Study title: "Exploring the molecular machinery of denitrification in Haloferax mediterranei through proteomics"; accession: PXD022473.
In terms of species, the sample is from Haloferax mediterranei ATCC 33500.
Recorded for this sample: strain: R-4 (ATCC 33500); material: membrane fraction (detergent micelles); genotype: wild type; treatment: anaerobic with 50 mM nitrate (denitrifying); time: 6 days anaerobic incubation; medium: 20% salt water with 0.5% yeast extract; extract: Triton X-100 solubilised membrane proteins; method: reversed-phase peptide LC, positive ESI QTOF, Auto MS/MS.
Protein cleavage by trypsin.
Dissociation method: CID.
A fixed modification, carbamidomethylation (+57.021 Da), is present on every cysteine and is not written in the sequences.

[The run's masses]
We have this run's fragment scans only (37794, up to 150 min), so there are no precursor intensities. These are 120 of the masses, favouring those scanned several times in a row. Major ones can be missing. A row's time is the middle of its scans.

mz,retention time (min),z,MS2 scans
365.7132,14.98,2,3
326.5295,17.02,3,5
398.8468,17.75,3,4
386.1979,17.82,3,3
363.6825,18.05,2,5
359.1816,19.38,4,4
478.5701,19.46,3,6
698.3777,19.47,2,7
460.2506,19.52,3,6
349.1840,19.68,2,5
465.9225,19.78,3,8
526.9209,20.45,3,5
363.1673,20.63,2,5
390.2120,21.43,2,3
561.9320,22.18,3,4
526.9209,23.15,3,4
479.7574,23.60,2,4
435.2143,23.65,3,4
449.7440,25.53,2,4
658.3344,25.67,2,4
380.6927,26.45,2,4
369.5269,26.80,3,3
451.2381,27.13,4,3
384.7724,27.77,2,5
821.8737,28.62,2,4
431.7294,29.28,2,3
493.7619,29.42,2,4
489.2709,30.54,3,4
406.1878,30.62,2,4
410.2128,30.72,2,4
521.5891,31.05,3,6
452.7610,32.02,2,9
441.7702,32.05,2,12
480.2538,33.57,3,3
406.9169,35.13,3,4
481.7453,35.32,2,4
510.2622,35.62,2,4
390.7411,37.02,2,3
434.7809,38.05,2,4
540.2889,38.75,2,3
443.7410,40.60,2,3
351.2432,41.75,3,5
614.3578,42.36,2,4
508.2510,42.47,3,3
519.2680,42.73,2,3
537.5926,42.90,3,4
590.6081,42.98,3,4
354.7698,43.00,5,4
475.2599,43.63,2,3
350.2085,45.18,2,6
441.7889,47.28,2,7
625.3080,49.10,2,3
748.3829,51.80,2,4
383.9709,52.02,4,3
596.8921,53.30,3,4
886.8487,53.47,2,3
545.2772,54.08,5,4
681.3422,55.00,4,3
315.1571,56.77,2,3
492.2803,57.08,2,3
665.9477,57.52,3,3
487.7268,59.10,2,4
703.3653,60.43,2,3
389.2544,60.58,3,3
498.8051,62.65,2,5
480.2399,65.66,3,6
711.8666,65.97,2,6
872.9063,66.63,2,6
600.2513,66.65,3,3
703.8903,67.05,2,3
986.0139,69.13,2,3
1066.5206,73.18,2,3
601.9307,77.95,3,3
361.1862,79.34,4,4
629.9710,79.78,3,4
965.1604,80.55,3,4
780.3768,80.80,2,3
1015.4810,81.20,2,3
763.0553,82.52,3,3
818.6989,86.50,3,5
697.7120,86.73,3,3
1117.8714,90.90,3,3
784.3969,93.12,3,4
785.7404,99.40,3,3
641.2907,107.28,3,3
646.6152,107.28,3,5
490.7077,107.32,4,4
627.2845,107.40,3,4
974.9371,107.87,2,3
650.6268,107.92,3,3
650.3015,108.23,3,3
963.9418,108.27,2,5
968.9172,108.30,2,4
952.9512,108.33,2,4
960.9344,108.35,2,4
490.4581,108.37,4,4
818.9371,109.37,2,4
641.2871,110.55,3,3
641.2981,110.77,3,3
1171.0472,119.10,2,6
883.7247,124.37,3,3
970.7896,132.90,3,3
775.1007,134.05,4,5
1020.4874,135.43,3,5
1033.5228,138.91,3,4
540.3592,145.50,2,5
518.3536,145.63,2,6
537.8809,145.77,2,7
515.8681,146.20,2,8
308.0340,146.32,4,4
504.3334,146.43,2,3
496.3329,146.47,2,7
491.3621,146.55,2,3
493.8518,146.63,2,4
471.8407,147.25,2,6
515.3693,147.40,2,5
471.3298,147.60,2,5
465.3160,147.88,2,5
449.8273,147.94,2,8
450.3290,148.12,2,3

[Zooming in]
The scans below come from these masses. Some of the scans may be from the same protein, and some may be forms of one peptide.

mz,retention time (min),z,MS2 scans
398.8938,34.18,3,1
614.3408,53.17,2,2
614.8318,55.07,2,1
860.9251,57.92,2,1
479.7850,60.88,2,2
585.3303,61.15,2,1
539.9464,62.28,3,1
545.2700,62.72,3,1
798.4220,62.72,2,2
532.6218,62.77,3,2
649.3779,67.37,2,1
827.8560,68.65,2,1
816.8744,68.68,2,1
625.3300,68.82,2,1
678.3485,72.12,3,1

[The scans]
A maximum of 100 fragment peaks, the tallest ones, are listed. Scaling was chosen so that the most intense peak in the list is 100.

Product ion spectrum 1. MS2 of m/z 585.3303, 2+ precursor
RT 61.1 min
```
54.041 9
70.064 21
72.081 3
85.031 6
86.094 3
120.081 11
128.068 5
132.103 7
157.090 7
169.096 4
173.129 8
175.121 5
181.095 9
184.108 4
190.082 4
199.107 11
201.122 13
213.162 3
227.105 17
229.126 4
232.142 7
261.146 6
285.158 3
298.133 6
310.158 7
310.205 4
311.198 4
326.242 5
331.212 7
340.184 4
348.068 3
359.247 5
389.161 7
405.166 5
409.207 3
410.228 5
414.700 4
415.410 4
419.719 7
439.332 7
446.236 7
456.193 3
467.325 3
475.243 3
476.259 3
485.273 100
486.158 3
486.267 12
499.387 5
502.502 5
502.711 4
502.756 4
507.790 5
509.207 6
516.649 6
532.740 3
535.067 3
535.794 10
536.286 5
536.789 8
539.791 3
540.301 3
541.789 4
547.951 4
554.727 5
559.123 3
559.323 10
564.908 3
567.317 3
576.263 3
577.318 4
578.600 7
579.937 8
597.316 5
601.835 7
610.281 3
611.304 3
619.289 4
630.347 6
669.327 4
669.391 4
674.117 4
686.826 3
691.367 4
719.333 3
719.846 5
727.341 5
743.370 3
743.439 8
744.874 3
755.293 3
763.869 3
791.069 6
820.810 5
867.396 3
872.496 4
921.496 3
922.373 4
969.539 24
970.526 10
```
Assignment: VTPELALDVGR [99%]
From: Phosphomannomutase (pmm3, I3R4M6)
Peak annotations:
m/z 175.121: y1
m/z 232.142: y2
m/z 331.212: y3
m/z 446.236: y4
m/z 559.323: y5
m/z 630.347: y6
m/z 743.439: y7
m/z 872.496: y8
m/z 969.539: y9
m/z 485.273: y9++
m/z 535.794: y10++
m/z 201.122: b2
m/z 540.301: b5
m/z 476.259: y9-H2O++
m/z 409.207: b4-H2O
m/z 173.129: a2
m/z 70.064: Imm-P
m/z 72.081: Imm-V
m/z 86.094: Imm-L/I

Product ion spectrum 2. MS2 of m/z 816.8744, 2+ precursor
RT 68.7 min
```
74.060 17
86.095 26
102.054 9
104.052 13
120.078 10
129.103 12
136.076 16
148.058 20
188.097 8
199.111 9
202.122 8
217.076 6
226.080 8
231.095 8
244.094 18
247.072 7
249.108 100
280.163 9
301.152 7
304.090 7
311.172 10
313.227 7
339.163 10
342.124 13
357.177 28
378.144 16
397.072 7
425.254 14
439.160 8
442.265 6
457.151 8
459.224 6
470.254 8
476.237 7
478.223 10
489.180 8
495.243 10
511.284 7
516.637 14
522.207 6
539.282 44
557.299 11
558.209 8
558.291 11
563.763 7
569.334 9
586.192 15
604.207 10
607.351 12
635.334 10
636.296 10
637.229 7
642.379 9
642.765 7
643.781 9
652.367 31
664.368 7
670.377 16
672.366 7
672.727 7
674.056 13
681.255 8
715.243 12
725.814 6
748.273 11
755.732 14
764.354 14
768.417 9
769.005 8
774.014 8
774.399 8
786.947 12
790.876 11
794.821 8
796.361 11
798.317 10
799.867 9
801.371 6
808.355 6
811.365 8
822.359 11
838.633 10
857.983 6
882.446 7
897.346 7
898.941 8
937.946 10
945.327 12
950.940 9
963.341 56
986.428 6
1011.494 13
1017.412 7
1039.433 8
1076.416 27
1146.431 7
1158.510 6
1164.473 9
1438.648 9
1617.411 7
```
Assignment: ENLISLPDEDEETE [90%]
From: HTH iclR-type domain-containing protein (HFX_0292, I3R1C1)
Peak annotations:
m/z 148.058: y1
m/z 249.108: y2
m/z 378.144: y3
m/z 963.341: y8
m/z 1076.416: y9
m/z 244.094: b2
m/z 357.177: b3
m/z 470.254: b4
m/z 557.299: b5
m/z 670.377: b6
m/z 882.446: b8
m/z 1011.494: b9
m/z 231.095: y2-H2O
m/z 489.180: y4-H2O
m/z 604.207: y5-H2O
m/z 945.327: y8-H2O
m/z 226.080: b2-H2O
m/z 339.163: b3-H2O
m/z 539.282: b5-H2O
m/z 652.367: b6-H2O
m/z 102.054: a1
m/z 442.265: a4
m/z 642.379: a6
m/z 808.355: parent-NH3++
m/z 715.243: int(PDEDEE)
m/z 74.060: Imm-T
m/z 86.095: Imm-L/I

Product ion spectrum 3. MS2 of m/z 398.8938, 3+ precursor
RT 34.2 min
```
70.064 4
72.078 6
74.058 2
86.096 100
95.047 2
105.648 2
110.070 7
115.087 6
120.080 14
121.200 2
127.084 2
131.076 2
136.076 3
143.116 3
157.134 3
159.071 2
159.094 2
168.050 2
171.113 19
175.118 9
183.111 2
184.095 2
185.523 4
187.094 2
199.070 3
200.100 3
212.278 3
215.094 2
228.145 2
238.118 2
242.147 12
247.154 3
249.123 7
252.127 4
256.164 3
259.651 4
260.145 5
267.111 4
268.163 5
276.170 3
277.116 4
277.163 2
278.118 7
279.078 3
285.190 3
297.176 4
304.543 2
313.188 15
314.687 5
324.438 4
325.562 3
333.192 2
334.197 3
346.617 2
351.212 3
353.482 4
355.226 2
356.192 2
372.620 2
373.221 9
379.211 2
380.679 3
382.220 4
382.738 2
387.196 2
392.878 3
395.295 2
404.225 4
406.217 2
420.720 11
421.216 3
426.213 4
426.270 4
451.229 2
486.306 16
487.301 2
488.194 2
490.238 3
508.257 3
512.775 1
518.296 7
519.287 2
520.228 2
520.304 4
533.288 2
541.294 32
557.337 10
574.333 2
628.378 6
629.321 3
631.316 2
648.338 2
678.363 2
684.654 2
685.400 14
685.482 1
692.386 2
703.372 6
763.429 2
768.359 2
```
Assignment: LGALHEGIASAR [99%]
From: Phosphomannomutase (pmm3, I3R4M6)
Peak annotations:
m/z 175.118: y1
m/z 333.192: y3
m/z 404.225: y4
m/z 574.333: y6
m/z 703.372: y7
m/z 420.720: y8++
m/z 512.775: y10++
m/z 541.294: y11++
m/z 171.113: b2
m/z 242.147: b3
m/z 678.363: b7
m/z 228.145: y2-H2O
m/z 387.196: y4-NH3
m/z 143.116: a2
m/z 379.211: int(GALH)
m/z 451.229: int(ALHE)
m/z 86.096: Imm-L/I
m/z 110.070: Imm-H
Probably co-isolated: LGAALPTR, 2+, precursor 399.75. Ions: b4 313.188, y3 373.221, b5 426.270, y4 486.306, y5 557.337, y6 628.378, y7 685.400

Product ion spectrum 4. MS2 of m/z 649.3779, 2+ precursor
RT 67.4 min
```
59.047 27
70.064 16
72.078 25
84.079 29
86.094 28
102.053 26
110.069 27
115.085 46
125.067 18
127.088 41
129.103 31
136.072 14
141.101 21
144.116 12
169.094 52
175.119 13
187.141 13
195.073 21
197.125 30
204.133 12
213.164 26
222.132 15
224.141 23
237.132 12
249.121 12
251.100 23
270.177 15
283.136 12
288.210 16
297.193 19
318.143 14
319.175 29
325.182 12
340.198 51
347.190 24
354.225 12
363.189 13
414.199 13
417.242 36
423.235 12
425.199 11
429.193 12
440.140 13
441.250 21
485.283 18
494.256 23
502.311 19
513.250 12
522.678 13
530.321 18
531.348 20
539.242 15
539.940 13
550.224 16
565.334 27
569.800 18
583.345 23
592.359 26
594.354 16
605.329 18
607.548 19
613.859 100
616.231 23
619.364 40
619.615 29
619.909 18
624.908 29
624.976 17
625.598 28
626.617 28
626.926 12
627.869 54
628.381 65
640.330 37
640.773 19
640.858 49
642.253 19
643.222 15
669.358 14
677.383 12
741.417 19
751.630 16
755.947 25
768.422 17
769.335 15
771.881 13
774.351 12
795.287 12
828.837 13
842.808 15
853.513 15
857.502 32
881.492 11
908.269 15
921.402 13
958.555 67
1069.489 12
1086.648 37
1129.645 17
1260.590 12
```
Assignment: APK(+43.01)TDIVIELR [85%]
From: HTH iclR-type domain-containing protein (HFX_0292, I3R1C1)
Peak annotations:
m/z 175.119: y1
m/z 417.242: y3
m/z 530.321: y4
m/z 857.502: y7
m/z 958.555: y8
m/z 1129.645: y9
m/z 565.334: y9++
m/z 613.859: y10++
m/z 169.094: b2
m/z 340.198: b3
m/z 441.250: b4
m/z 669.358: b6
m/z 768.422: b7
m/z 881.492: b8
m/z 423.235: b4-H2O
m/z 539.242: b5-NH3
m/z 141.101: a2
m/z 853.513: a8
m/z 640.858: parent-NH3++
m/z 70.064: Imm-P
m/z 72.078: Imm-V
m/z 86.094: Imm-L/I
m/z 102.053: Imm-E

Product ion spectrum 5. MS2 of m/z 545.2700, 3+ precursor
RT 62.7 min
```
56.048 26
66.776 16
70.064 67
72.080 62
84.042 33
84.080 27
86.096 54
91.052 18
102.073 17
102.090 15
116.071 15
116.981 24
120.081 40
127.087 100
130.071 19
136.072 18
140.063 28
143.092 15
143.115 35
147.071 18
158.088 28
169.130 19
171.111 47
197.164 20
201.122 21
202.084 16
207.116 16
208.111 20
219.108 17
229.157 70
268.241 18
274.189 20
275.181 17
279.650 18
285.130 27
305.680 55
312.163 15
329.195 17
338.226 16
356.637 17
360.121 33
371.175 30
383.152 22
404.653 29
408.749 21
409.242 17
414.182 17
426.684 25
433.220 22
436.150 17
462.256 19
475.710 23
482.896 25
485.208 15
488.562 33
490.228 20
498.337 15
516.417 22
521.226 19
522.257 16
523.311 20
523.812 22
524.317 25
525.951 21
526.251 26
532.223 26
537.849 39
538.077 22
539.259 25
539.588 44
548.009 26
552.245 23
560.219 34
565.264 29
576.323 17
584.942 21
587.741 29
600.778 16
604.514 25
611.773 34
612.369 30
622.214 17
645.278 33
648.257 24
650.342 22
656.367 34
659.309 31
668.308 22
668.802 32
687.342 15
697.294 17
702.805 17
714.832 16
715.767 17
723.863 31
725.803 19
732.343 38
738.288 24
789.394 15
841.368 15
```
Assignment: none found

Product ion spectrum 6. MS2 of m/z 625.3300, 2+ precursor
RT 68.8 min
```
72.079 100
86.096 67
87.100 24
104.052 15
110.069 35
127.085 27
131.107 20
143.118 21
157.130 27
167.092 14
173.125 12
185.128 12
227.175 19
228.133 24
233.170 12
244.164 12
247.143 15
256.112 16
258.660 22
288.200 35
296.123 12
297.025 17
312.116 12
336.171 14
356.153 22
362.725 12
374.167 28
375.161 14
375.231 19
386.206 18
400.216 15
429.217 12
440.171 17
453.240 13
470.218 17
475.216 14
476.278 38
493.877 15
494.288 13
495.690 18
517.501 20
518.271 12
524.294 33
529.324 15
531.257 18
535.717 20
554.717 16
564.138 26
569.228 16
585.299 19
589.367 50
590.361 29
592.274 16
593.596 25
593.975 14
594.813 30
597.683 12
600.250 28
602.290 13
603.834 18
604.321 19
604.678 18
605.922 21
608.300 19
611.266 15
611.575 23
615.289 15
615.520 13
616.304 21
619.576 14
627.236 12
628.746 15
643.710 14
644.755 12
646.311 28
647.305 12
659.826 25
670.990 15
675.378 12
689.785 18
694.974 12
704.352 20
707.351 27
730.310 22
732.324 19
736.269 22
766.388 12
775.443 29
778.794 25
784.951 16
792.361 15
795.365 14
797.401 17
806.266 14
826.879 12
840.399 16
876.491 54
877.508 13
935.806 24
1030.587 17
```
Assignment: DSK(+43.01)TWLTSLR [85%]
From: HTH iclR-type domain-containing protein (HFX_0292, I3R1C1)
Peak annotations:
m/z 288.200: y2
m/z 375.231: y3
m/z 476.278: y4
m/z 589.367: y5
m/z 775.443: y6
m/z 876.491: y7
m/z 524.294: y8++
m/z 374.167: b3
m/z 475.216: b4
m/z 1030.587: y8-NH3
m/z 356.153: b3-H2O
m/z 429.217: b7-H2O++
m/z 86.096: Imm-L/I

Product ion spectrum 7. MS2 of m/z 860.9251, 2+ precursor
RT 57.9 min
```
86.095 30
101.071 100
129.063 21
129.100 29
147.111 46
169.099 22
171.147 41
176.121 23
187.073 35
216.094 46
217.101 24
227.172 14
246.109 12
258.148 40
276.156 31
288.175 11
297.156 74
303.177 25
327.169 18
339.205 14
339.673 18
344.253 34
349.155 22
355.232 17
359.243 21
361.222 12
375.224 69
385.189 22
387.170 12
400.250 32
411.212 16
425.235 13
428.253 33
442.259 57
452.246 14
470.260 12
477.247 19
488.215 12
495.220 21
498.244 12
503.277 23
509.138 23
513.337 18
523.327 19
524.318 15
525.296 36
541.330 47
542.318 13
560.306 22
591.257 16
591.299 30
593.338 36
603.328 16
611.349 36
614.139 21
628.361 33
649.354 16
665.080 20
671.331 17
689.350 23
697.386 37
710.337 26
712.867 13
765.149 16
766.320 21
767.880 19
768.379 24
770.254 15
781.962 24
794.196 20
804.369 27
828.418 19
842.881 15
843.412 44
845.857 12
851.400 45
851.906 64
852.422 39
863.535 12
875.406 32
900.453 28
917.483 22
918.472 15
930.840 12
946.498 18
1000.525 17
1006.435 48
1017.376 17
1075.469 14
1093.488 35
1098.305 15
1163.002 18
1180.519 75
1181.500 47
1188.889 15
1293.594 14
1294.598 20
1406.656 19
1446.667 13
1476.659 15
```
Assignment: VSQLLSSMADEGQVEK [99%]
From: HTH iclR-type domain-containing protein (HFX_0292, I3R1C1)
Peak annotations:
m/z 147.111: y1
m/z 276.156: y2
m/z 375.224: y3
m/z 503.277: y4
m/z 560.306: y5
m/z 689.350: y6
m/z 804.369: y7
m/z 875.406: y8
m/z 1006.435: y9
m/z 1093.488: y10
m/z 1180.519: y11
m/z 1293.594: y12
m/z 1406.656: y13
m/z 767.880: y14++
m/z 428.253: b4
m/z 541.330: b5
m/z 628.361: b6
m/z 917.483: b9
m/z 129.100: y1-H2O
m/z 258.148: y2-H2O
m/z 671.331: y6-H2O
m/z 495.220: y9-NH3++
m/z 1075.469: y10-H2O
m/z 169.099: b2-H2O
m/z 297.156: b3-H2O
m/z 523.327: b5-H2O
m/z 524.318: b5-NH3
m/z 611.349: b6-NH3
m/z 697.386: b7-H2O
m/z 828.418: b8-H2O
m/z 900.453: b9-NH3
m/z 513.337: a5
m/z 851.906: parent-H2O++
m/z 852.422: parent-NH3++
m/z 187.073: int(AD)
m/z 355.232: int(QLL)
m/z 86.095: Imm-L/I
m/z 101.071: Imm-Q
m/z 768.379: y14++ iso1
m/z 1294.598: y12 iso1

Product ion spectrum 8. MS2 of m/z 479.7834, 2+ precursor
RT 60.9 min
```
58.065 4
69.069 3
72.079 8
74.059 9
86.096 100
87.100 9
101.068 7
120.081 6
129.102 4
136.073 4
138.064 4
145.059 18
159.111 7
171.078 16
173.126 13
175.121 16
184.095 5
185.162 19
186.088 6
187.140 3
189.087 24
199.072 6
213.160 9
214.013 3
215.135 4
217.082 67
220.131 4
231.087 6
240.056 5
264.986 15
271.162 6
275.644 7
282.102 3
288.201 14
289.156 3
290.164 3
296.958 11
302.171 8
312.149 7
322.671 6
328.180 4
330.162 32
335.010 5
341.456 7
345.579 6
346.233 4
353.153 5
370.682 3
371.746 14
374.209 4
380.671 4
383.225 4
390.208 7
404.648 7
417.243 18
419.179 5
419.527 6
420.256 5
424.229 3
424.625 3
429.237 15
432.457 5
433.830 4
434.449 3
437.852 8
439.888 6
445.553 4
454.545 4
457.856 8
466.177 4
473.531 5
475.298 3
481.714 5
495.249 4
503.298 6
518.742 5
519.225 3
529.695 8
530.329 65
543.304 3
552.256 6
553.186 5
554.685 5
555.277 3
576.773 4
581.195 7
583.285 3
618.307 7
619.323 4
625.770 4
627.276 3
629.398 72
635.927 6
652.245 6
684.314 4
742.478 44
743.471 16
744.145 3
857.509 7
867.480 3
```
Against scan 4, this peptide measures about 339.19 Da lighter. Recurring here: scan 4's y1, y3, y4 and y7. Shifted by that mass: that scan's b6 to 330.162 (b3 here), b7 to 429.237 (b4 here).
Assignment: TDIVIELR [99%]
From: HTH iclR-type domain-containing protein (HFX_0292, I3R1C1)
Peak annotations:
m/z 175.121: y1
m/z 288.201: y2
m/z 417.243: y3
m/z 530.329: y4
m/z 629.398: y5
m/z 742.478: y6
m/z 371.746: y6++
m/z 857.509: y7
m/z 217.082: b2
m/z 330.162: b3
m/z 429.237: b4
m/z 420.256: y7-H2O++
m/z 199.072: b2-H2O
m/z 74.059: a1
m/z 189.087: a2
m/z 302.171: a3
m/z 213.160: int(IV)
m/z 72.079: Imm-V
m/z 86.096: Imm-L/I
m/z 87.100: Imm-L/I iso1

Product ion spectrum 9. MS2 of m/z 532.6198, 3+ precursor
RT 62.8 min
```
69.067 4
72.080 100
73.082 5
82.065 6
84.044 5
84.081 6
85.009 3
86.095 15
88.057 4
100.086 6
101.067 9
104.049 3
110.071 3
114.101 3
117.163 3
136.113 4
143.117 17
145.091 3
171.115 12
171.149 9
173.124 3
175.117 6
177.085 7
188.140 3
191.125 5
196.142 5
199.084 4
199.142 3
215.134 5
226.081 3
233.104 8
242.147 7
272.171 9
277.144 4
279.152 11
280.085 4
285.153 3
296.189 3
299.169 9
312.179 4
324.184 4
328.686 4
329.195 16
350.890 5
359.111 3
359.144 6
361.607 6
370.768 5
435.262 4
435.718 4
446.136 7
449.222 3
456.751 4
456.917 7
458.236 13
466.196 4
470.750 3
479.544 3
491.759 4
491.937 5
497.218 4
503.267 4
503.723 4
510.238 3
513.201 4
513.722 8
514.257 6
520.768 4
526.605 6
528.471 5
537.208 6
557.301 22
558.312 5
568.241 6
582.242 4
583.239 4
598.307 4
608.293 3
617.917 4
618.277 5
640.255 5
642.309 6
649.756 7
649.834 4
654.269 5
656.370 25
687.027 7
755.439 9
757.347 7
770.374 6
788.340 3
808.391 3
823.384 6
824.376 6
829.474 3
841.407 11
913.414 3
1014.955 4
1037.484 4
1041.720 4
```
Assignment: GLQLEDNAVVVEGPR [99%]
From: HTH iclR-type domain-containing protein (HFX_0292, I3R1C1)
Peak annotations:
m/z 175.117: y1
m/z 272.171: y2
m/z 329.195: y3
m/z 458.236: y4
m/z 557.301: y5
m/z 279.152: y5++
m/z 656.370: y6
m/z 328.686: y6++
m/z 755.439: y7
m/z 171.115: b2
m/z 299.169: b3
m/z 770.374: b7
m/z 841.407: b8
m/z 823.384: b8-H2O
m/z 824.376: b8-NH3
m/z 143.117: a2
m/z 526.605: parent-H2O+++
m/z 171.149: int(VV-CO)
m/z 199.142: int(VV)
m/z 242.147: int(LQ)
m/z 285.153: int(NAV)
m/z 72.080: Imm-V
m/z 84.044: Imm-E-H2O
m/z 86.095: Imm-L/I
m/z 73.082: Imm-V iso1

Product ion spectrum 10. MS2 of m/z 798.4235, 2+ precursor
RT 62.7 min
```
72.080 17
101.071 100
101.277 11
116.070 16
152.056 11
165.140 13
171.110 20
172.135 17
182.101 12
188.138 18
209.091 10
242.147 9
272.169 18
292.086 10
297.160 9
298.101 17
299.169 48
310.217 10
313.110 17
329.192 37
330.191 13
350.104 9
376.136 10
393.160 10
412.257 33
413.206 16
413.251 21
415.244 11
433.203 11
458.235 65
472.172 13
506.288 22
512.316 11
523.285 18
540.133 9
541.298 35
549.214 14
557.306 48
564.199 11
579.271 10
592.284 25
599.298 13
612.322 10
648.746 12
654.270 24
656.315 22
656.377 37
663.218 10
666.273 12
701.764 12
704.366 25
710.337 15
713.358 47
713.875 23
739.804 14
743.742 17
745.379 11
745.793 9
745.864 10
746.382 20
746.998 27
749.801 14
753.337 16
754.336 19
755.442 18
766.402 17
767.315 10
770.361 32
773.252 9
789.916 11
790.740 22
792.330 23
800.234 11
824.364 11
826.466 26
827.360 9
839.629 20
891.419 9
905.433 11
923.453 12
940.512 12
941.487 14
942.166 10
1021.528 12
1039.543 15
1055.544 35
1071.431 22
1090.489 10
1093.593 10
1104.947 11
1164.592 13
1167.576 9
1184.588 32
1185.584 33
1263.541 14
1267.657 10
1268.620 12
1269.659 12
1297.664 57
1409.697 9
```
Same neutral mass as scan 9, at another charge and at about the same time. The peaks in common include that scan's b3, b7, y2, y3, y4, y5, y6 and y7.
Assignment: GLQLEDNAVVVEGPR [99%]
From: HTH iclR-type domain-containing protein (HFX_0292, I3R1C1)
Peak annotations:
m/z 272.169: y2
m/z 329.192: y3
m/z 458.235: y4
m/z 557.306: y5
m/z 656.377: y6
m/z 755.442: y7
m/z 826.466: y8
m/z 940.512: y9
m/z 1055.544: y10
m/z 1184.588: y11
m/z 1297.664: y12
m/z 713.358: y13++
m/z 171.110: b2
m/z 299.169: b3
m/z 412.257: b4
m/z 541.298: b5
m/z 656.315: b6
m/z 770.361: b7
m/z 1039.543: b10
m/z 1267.657: b12
m/z 1167.576: y11-NH3
m/z 704.366: y13-H2O++
m/z 523.285: b5-H2O
m/z 753.337: b7-NH3
m/z 824.364: b8-NH3
m/z 923.453: b9-NH3
m/z 1021.528: b10-H2O
m/z 789.916: parent-NH3++
m/z 242.147: int(LQ)
m/z 72.080: Imm-V
m/z 101.071: Imm-Q
m/z 1185.584: y11 iso1

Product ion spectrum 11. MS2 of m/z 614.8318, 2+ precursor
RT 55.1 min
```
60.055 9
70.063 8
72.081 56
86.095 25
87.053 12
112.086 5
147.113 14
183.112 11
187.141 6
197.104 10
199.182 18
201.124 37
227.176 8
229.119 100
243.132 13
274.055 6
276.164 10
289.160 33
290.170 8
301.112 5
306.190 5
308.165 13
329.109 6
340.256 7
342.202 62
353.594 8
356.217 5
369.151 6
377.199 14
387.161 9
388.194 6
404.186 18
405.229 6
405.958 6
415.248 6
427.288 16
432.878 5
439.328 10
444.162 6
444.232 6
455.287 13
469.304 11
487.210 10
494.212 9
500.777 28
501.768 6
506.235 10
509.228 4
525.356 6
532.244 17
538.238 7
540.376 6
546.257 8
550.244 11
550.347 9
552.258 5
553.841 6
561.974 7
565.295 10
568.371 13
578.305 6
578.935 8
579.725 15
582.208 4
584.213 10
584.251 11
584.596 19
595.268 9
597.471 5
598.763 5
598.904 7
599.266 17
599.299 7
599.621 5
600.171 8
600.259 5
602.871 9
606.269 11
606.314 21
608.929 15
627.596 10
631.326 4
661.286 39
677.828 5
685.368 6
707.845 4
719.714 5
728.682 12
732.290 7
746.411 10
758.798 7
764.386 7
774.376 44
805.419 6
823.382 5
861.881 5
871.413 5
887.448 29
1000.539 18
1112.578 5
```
Assignment: VELLLEQN(+0.98)GGR [99%]
From: HTH iclR-type domain-containing protein (HFX_0292, I3R1C1)
Peak annotations:
m/z 289.160: y3
m/z 404.186: y4
m/z 532.244: y5
m/z 661.286: y6
m/z 774.376: y7
m/z 887.448: y8
m/z 444.232: y8++
m/z 1000.539: y9
m/z 500.777: y9++
m/z 565.295: y10++
m/z 229.119: b2
m/z 342.202: b3
m/z 455.287: b4
m/z 568.371: b5
m/z 387.161: y4-NH3
m/z 1112.578: y10-NH3
m/z 201.124: a2
m/z 427.288: a4
m/z 540.376: a5
m/z 606.314: parent-NH3++
m/z 199.182: int(LL-CO)
m/z 227.176: int(LL)
m/z 243.132: int(EL)
m/z 301.112: int(QN(+0.98)G)
m/z 340.256: int(LLL)
m/z 356.217: int(ELL)
m/z 469.304: int(ELLL)
m/z 72.081: Imm-V
m/z 86.095: Imm-L/I
m/z 112.086: Imm-R-NH3

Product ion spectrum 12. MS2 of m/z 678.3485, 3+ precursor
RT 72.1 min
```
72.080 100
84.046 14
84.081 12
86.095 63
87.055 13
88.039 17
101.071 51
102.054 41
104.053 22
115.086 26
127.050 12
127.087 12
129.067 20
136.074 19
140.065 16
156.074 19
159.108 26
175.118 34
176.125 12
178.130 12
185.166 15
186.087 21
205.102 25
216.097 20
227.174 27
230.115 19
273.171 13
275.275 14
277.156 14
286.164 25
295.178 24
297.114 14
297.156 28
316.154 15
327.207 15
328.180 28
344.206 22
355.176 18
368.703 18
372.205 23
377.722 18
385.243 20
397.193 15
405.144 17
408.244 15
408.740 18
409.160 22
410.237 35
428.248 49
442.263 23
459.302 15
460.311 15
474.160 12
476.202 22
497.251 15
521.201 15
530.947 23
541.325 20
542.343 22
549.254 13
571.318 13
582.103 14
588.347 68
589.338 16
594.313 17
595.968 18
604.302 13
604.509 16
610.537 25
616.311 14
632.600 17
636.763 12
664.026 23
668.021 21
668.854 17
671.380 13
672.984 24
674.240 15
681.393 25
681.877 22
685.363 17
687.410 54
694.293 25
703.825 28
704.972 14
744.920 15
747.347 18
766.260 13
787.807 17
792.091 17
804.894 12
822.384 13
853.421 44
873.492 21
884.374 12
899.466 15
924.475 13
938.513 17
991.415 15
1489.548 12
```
Assignment: VSQLLSSMADEGQVEK(+43.01)LR [40%]
From: HTH iclR-type domain-containing protein (HFX_0292, I3R1C1), if the peptide is right
Peak annotations:
m/z 175.118: y1
m/z 459.302: y3
m/z 588.347: y4
m/z 687.410: y5
m/z 344.206: y5++
m/z 408.244: y6++
m/z 594.313: y10++
m/z 616.311: y16+++
m/z 428.248: b4
m/z 541.325: b5
m/z 571.318: y4-NH3
m/z 286.164: y4-NH3++
m/z 297.156: b3-H2O
m/z 410.237: b4-H2O
m/z 899.466: b9-H2O
m/z 405.144: int(SMAD)
m/z 442.263: int(SQLL)
m/z 72.080: Imm-V
m/z 86.095: Imm-L/I
m/z 88.039: Imm-D
m/z 101.071: Imm-Q
m/z 102.054: Imm-E
m/z 104.053: Imm-M

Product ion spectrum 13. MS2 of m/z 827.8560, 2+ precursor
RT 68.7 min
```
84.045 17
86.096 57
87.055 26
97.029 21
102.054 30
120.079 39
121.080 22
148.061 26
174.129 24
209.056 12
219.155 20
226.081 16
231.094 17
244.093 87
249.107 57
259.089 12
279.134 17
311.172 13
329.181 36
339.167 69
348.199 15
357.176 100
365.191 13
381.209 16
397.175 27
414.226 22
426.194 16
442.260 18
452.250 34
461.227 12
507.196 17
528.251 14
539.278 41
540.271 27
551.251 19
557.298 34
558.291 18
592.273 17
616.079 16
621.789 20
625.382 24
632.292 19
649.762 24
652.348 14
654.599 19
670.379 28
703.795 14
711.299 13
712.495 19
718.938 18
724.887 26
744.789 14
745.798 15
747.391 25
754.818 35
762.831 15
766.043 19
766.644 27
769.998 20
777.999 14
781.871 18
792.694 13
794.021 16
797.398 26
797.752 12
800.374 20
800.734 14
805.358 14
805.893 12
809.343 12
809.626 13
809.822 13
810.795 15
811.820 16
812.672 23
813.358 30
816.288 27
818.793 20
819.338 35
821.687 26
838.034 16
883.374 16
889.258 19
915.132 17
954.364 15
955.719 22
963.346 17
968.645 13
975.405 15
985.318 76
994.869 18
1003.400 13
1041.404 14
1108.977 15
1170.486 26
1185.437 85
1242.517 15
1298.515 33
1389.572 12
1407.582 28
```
Relative to scan 2, the neutral mass is about 21.96 Da heavier. Shared peaks include scan 2's b2, b3, b5, b6, y1 and y2. Shifted by that mass: scan 2's y8 to 985.318.
Assignment: ENLISLPDEDEETE plus a sodium ion in place of a proton (+21.982 Da), site not determined [90%]
From: HTH iclR-type domain-containing protein (HFX_0292, I3R1C1)
Peak annotations:
m/z 148.061: y1
m/z 249.107: y2
m/z 507.196: y4
m/z 985.318: y8
m/z 1185.437: y10
m/z 1298.515: y11
m/z 244.093: b2
m/z 357.176: b3
m/z 557.298: b5
m/z 670.379: b6
m/z 231.094: y2-H2O
m/z 226.081: b2-H2O
m/z 339.167: b3-H2O
m/z 452.250: b4-H2O
m/z 539.278: b5-H2O
m/z 540.271: b5-NH3
m/z 1389.572: b12-NH3
m/z 102.054: a1
m/z 329.181: a3
m/z 819.338: parent-NH3++
m/z 84.045: Imm-E-H2O
m/z 86.096: Imm-L/I
m/z 87.055: Imm-N

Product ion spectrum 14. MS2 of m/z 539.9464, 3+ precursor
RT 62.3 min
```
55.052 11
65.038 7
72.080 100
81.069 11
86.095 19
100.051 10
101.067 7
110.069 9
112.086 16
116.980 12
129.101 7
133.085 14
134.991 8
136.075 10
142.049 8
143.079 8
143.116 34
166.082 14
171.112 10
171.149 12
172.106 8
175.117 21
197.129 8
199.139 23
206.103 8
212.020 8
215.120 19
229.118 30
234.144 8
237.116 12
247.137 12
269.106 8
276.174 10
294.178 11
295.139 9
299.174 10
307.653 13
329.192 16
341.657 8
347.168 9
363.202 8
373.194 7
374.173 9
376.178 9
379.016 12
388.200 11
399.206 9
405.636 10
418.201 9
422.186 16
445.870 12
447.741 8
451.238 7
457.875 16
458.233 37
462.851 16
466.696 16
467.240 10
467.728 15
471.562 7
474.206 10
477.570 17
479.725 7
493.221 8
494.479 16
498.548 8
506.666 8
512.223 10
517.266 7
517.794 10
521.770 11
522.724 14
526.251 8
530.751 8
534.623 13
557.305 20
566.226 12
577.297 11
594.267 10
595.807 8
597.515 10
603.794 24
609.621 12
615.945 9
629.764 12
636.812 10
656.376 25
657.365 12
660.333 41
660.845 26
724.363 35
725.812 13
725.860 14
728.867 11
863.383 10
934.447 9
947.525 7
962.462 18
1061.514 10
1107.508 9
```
Against scan 9, this peptide measures about 21.98 Da heavier. The peaks in common include scan 9's b2, b3, y1, y3, y4, y5 and y6. Shifted by that mass: that scan's b8 to 863.383.
Assignment: GLQLEDNAVVVEGPR + a sodium ion in place of a proton (+21.982 Da) (site open) [90%]
From: HTH iclR-type domain-containing protein (HFX_0292, I3R1C1)
Peak annotations:
m/z 175.117: y1
m/z 329.192: y3
m/z 458.233: y4
m/z 557.305: y5
m/z 656.376: y6
m/z 603.794: y11++
m/z 660.333: y12++
m/z 724.363: y13++
m/z 171.112: b2
m/z 299.174: b3
m/z 863.383: b8
m/z 962.462: b9
m/z 1061.514: b10
m/z 143.116: a2
m/z 72.080: Imm-V
m/z 86.095: Imm-L/I
m/z 112.086: Imm-R-NH3

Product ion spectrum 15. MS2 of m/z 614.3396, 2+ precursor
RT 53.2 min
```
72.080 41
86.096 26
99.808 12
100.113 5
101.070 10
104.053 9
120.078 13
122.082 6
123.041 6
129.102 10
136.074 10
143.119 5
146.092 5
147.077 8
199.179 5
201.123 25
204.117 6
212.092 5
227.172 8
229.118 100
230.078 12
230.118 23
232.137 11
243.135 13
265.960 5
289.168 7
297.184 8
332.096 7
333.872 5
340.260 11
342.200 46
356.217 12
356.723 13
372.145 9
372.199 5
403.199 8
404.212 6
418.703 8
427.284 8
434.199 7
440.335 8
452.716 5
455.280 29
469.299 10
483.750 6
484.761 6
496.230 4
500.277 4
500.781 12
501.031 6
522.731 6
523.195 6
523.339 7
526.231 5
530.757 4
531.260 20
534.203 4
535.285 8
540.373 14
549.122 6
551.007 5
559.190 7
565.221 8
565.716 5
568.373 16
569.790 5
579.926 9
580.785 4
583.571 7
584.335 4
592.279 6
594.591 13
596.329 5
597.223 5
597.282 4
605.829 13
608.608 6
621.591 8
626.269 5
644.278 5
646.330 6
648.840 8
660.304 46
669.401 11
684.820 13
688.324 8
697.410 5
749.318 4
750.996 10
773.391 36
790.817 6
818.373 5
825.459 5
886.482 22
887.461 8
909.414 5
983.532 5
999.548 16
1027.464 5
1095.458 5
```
Relative to scan 11, this peptide measures about 0.98 Da lighter. Shared peaks include scan 11's b2, b3, b4 and b5. Shifted by that mass: scan 11's y4 to 403.199, y5 to 531.260, y6 to 660.304, y7 to 773.391, y8 to 886.482.
Assignment: VELLLEQNGGR [99%]
From: HTH iclR-type domain-containing protein (HFX_0292, I3R1C1)
Peak annotations:
m/z 232.137: y2
m/z 403.199: y4
m/z 531.260: y5
m/z 660.304: y6
m/z 773.391: y7
m/z 886.482: y8
m/z 999.548: y9
m/z 500.277: y9++
m/z 229.118: b2
m/z 342.200: b3
m/z 455.280: b4
m/z 568.373: b5
m/z 697.410: b6
m/z 825.459: b7
m/z 201.123: a2
m/z 540.373: a5
m/z 605.829: parent-NH3++
m/z 340.260: int(LLL)
m/z 356.217: int(ELL)
m/z 469.299: int(ELLL)
m/z 72.080: Imm-V
m/z 86.096: Imm-L/I
m/z 101.070: Imm-Q

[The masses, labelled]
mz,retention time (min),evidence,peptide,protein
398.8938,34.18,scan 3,LGALHEGIASAR,pmm3
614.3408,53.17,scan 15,VELLLEQNGGR,HTH iclR-type domain-containing protein (I3R1C1)
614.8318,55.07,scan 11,VELLLEQN(+0.98)GGR,HTH iclR-type domain-containing protein (I3R1C1)
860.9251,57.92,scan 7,VSQLLSSMADEGQVEK,HTH iclR-type domain-containing protein (I3R1C1)
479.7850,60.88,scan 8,TDIVIELR,HTH iclR-type domain-containing protein (I3R1C1)
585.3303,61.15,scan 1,VTPELALDVGR,pmm3
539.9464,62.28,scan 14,"GLQLEDNAVVVEGPR and a sodium ion in place of a proton (+21.982 Da), position not fixed by the fragments",HTH iclR-type domain-containing protein (I3R1C1)
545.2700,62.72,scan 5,unassigned,-
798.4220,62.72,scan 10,GLQLEDNAVVVEGPR,HTH iclR-type domain-containing protein (I3R1C1)
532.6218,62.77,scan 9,GLQLEDNAVVVEGPR,HTH iclR-type domain-containing protein (I3R1C1)
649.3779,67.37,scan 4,APK(+43.01)TDIVIELR,HTH iclR-type domain-containing protein (I3R1C1)
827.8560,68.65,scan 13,"ENLISLPDEDEETE plus a sodium ion in place of a proton (+21.982 Da), site not determined",HTH iclR-type domain-containing protein (I3R1C1)
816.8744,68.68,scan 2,ENLISLPDEDEETE,HTH iclR-type domain-containing protein (I3R1C1)
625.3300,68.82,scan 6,DSK(+43.01)TWLTSLR,HTH iclR-type domain-containing protein (I3R1C1)
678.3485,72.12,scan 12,VSQLLSSMADEGQVEK(+43.01)LR (only a guess),"HTH iclR-type domain-containing protein (I3R1C1), if the peptide is right"

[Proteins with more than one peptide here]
- Scans 1 and 3: 2 peptides of Phosphomannomutase (pmm3, I3R4M6). These scans cover residues 17-27 and 302-313 of its 453 residues.
- Scans 2, 4, 6, 7, 8, 9, 10, 11, 13, 14 and 15: 7 peptides of HTH iclR-type domain-containing protein (HFX_0292, I3R1C1). These scans cover residues 55-65, 170-179, 200-214, 319-329, 346-361 and 367-380 of its 380 residues. Scan 12 may belong here too.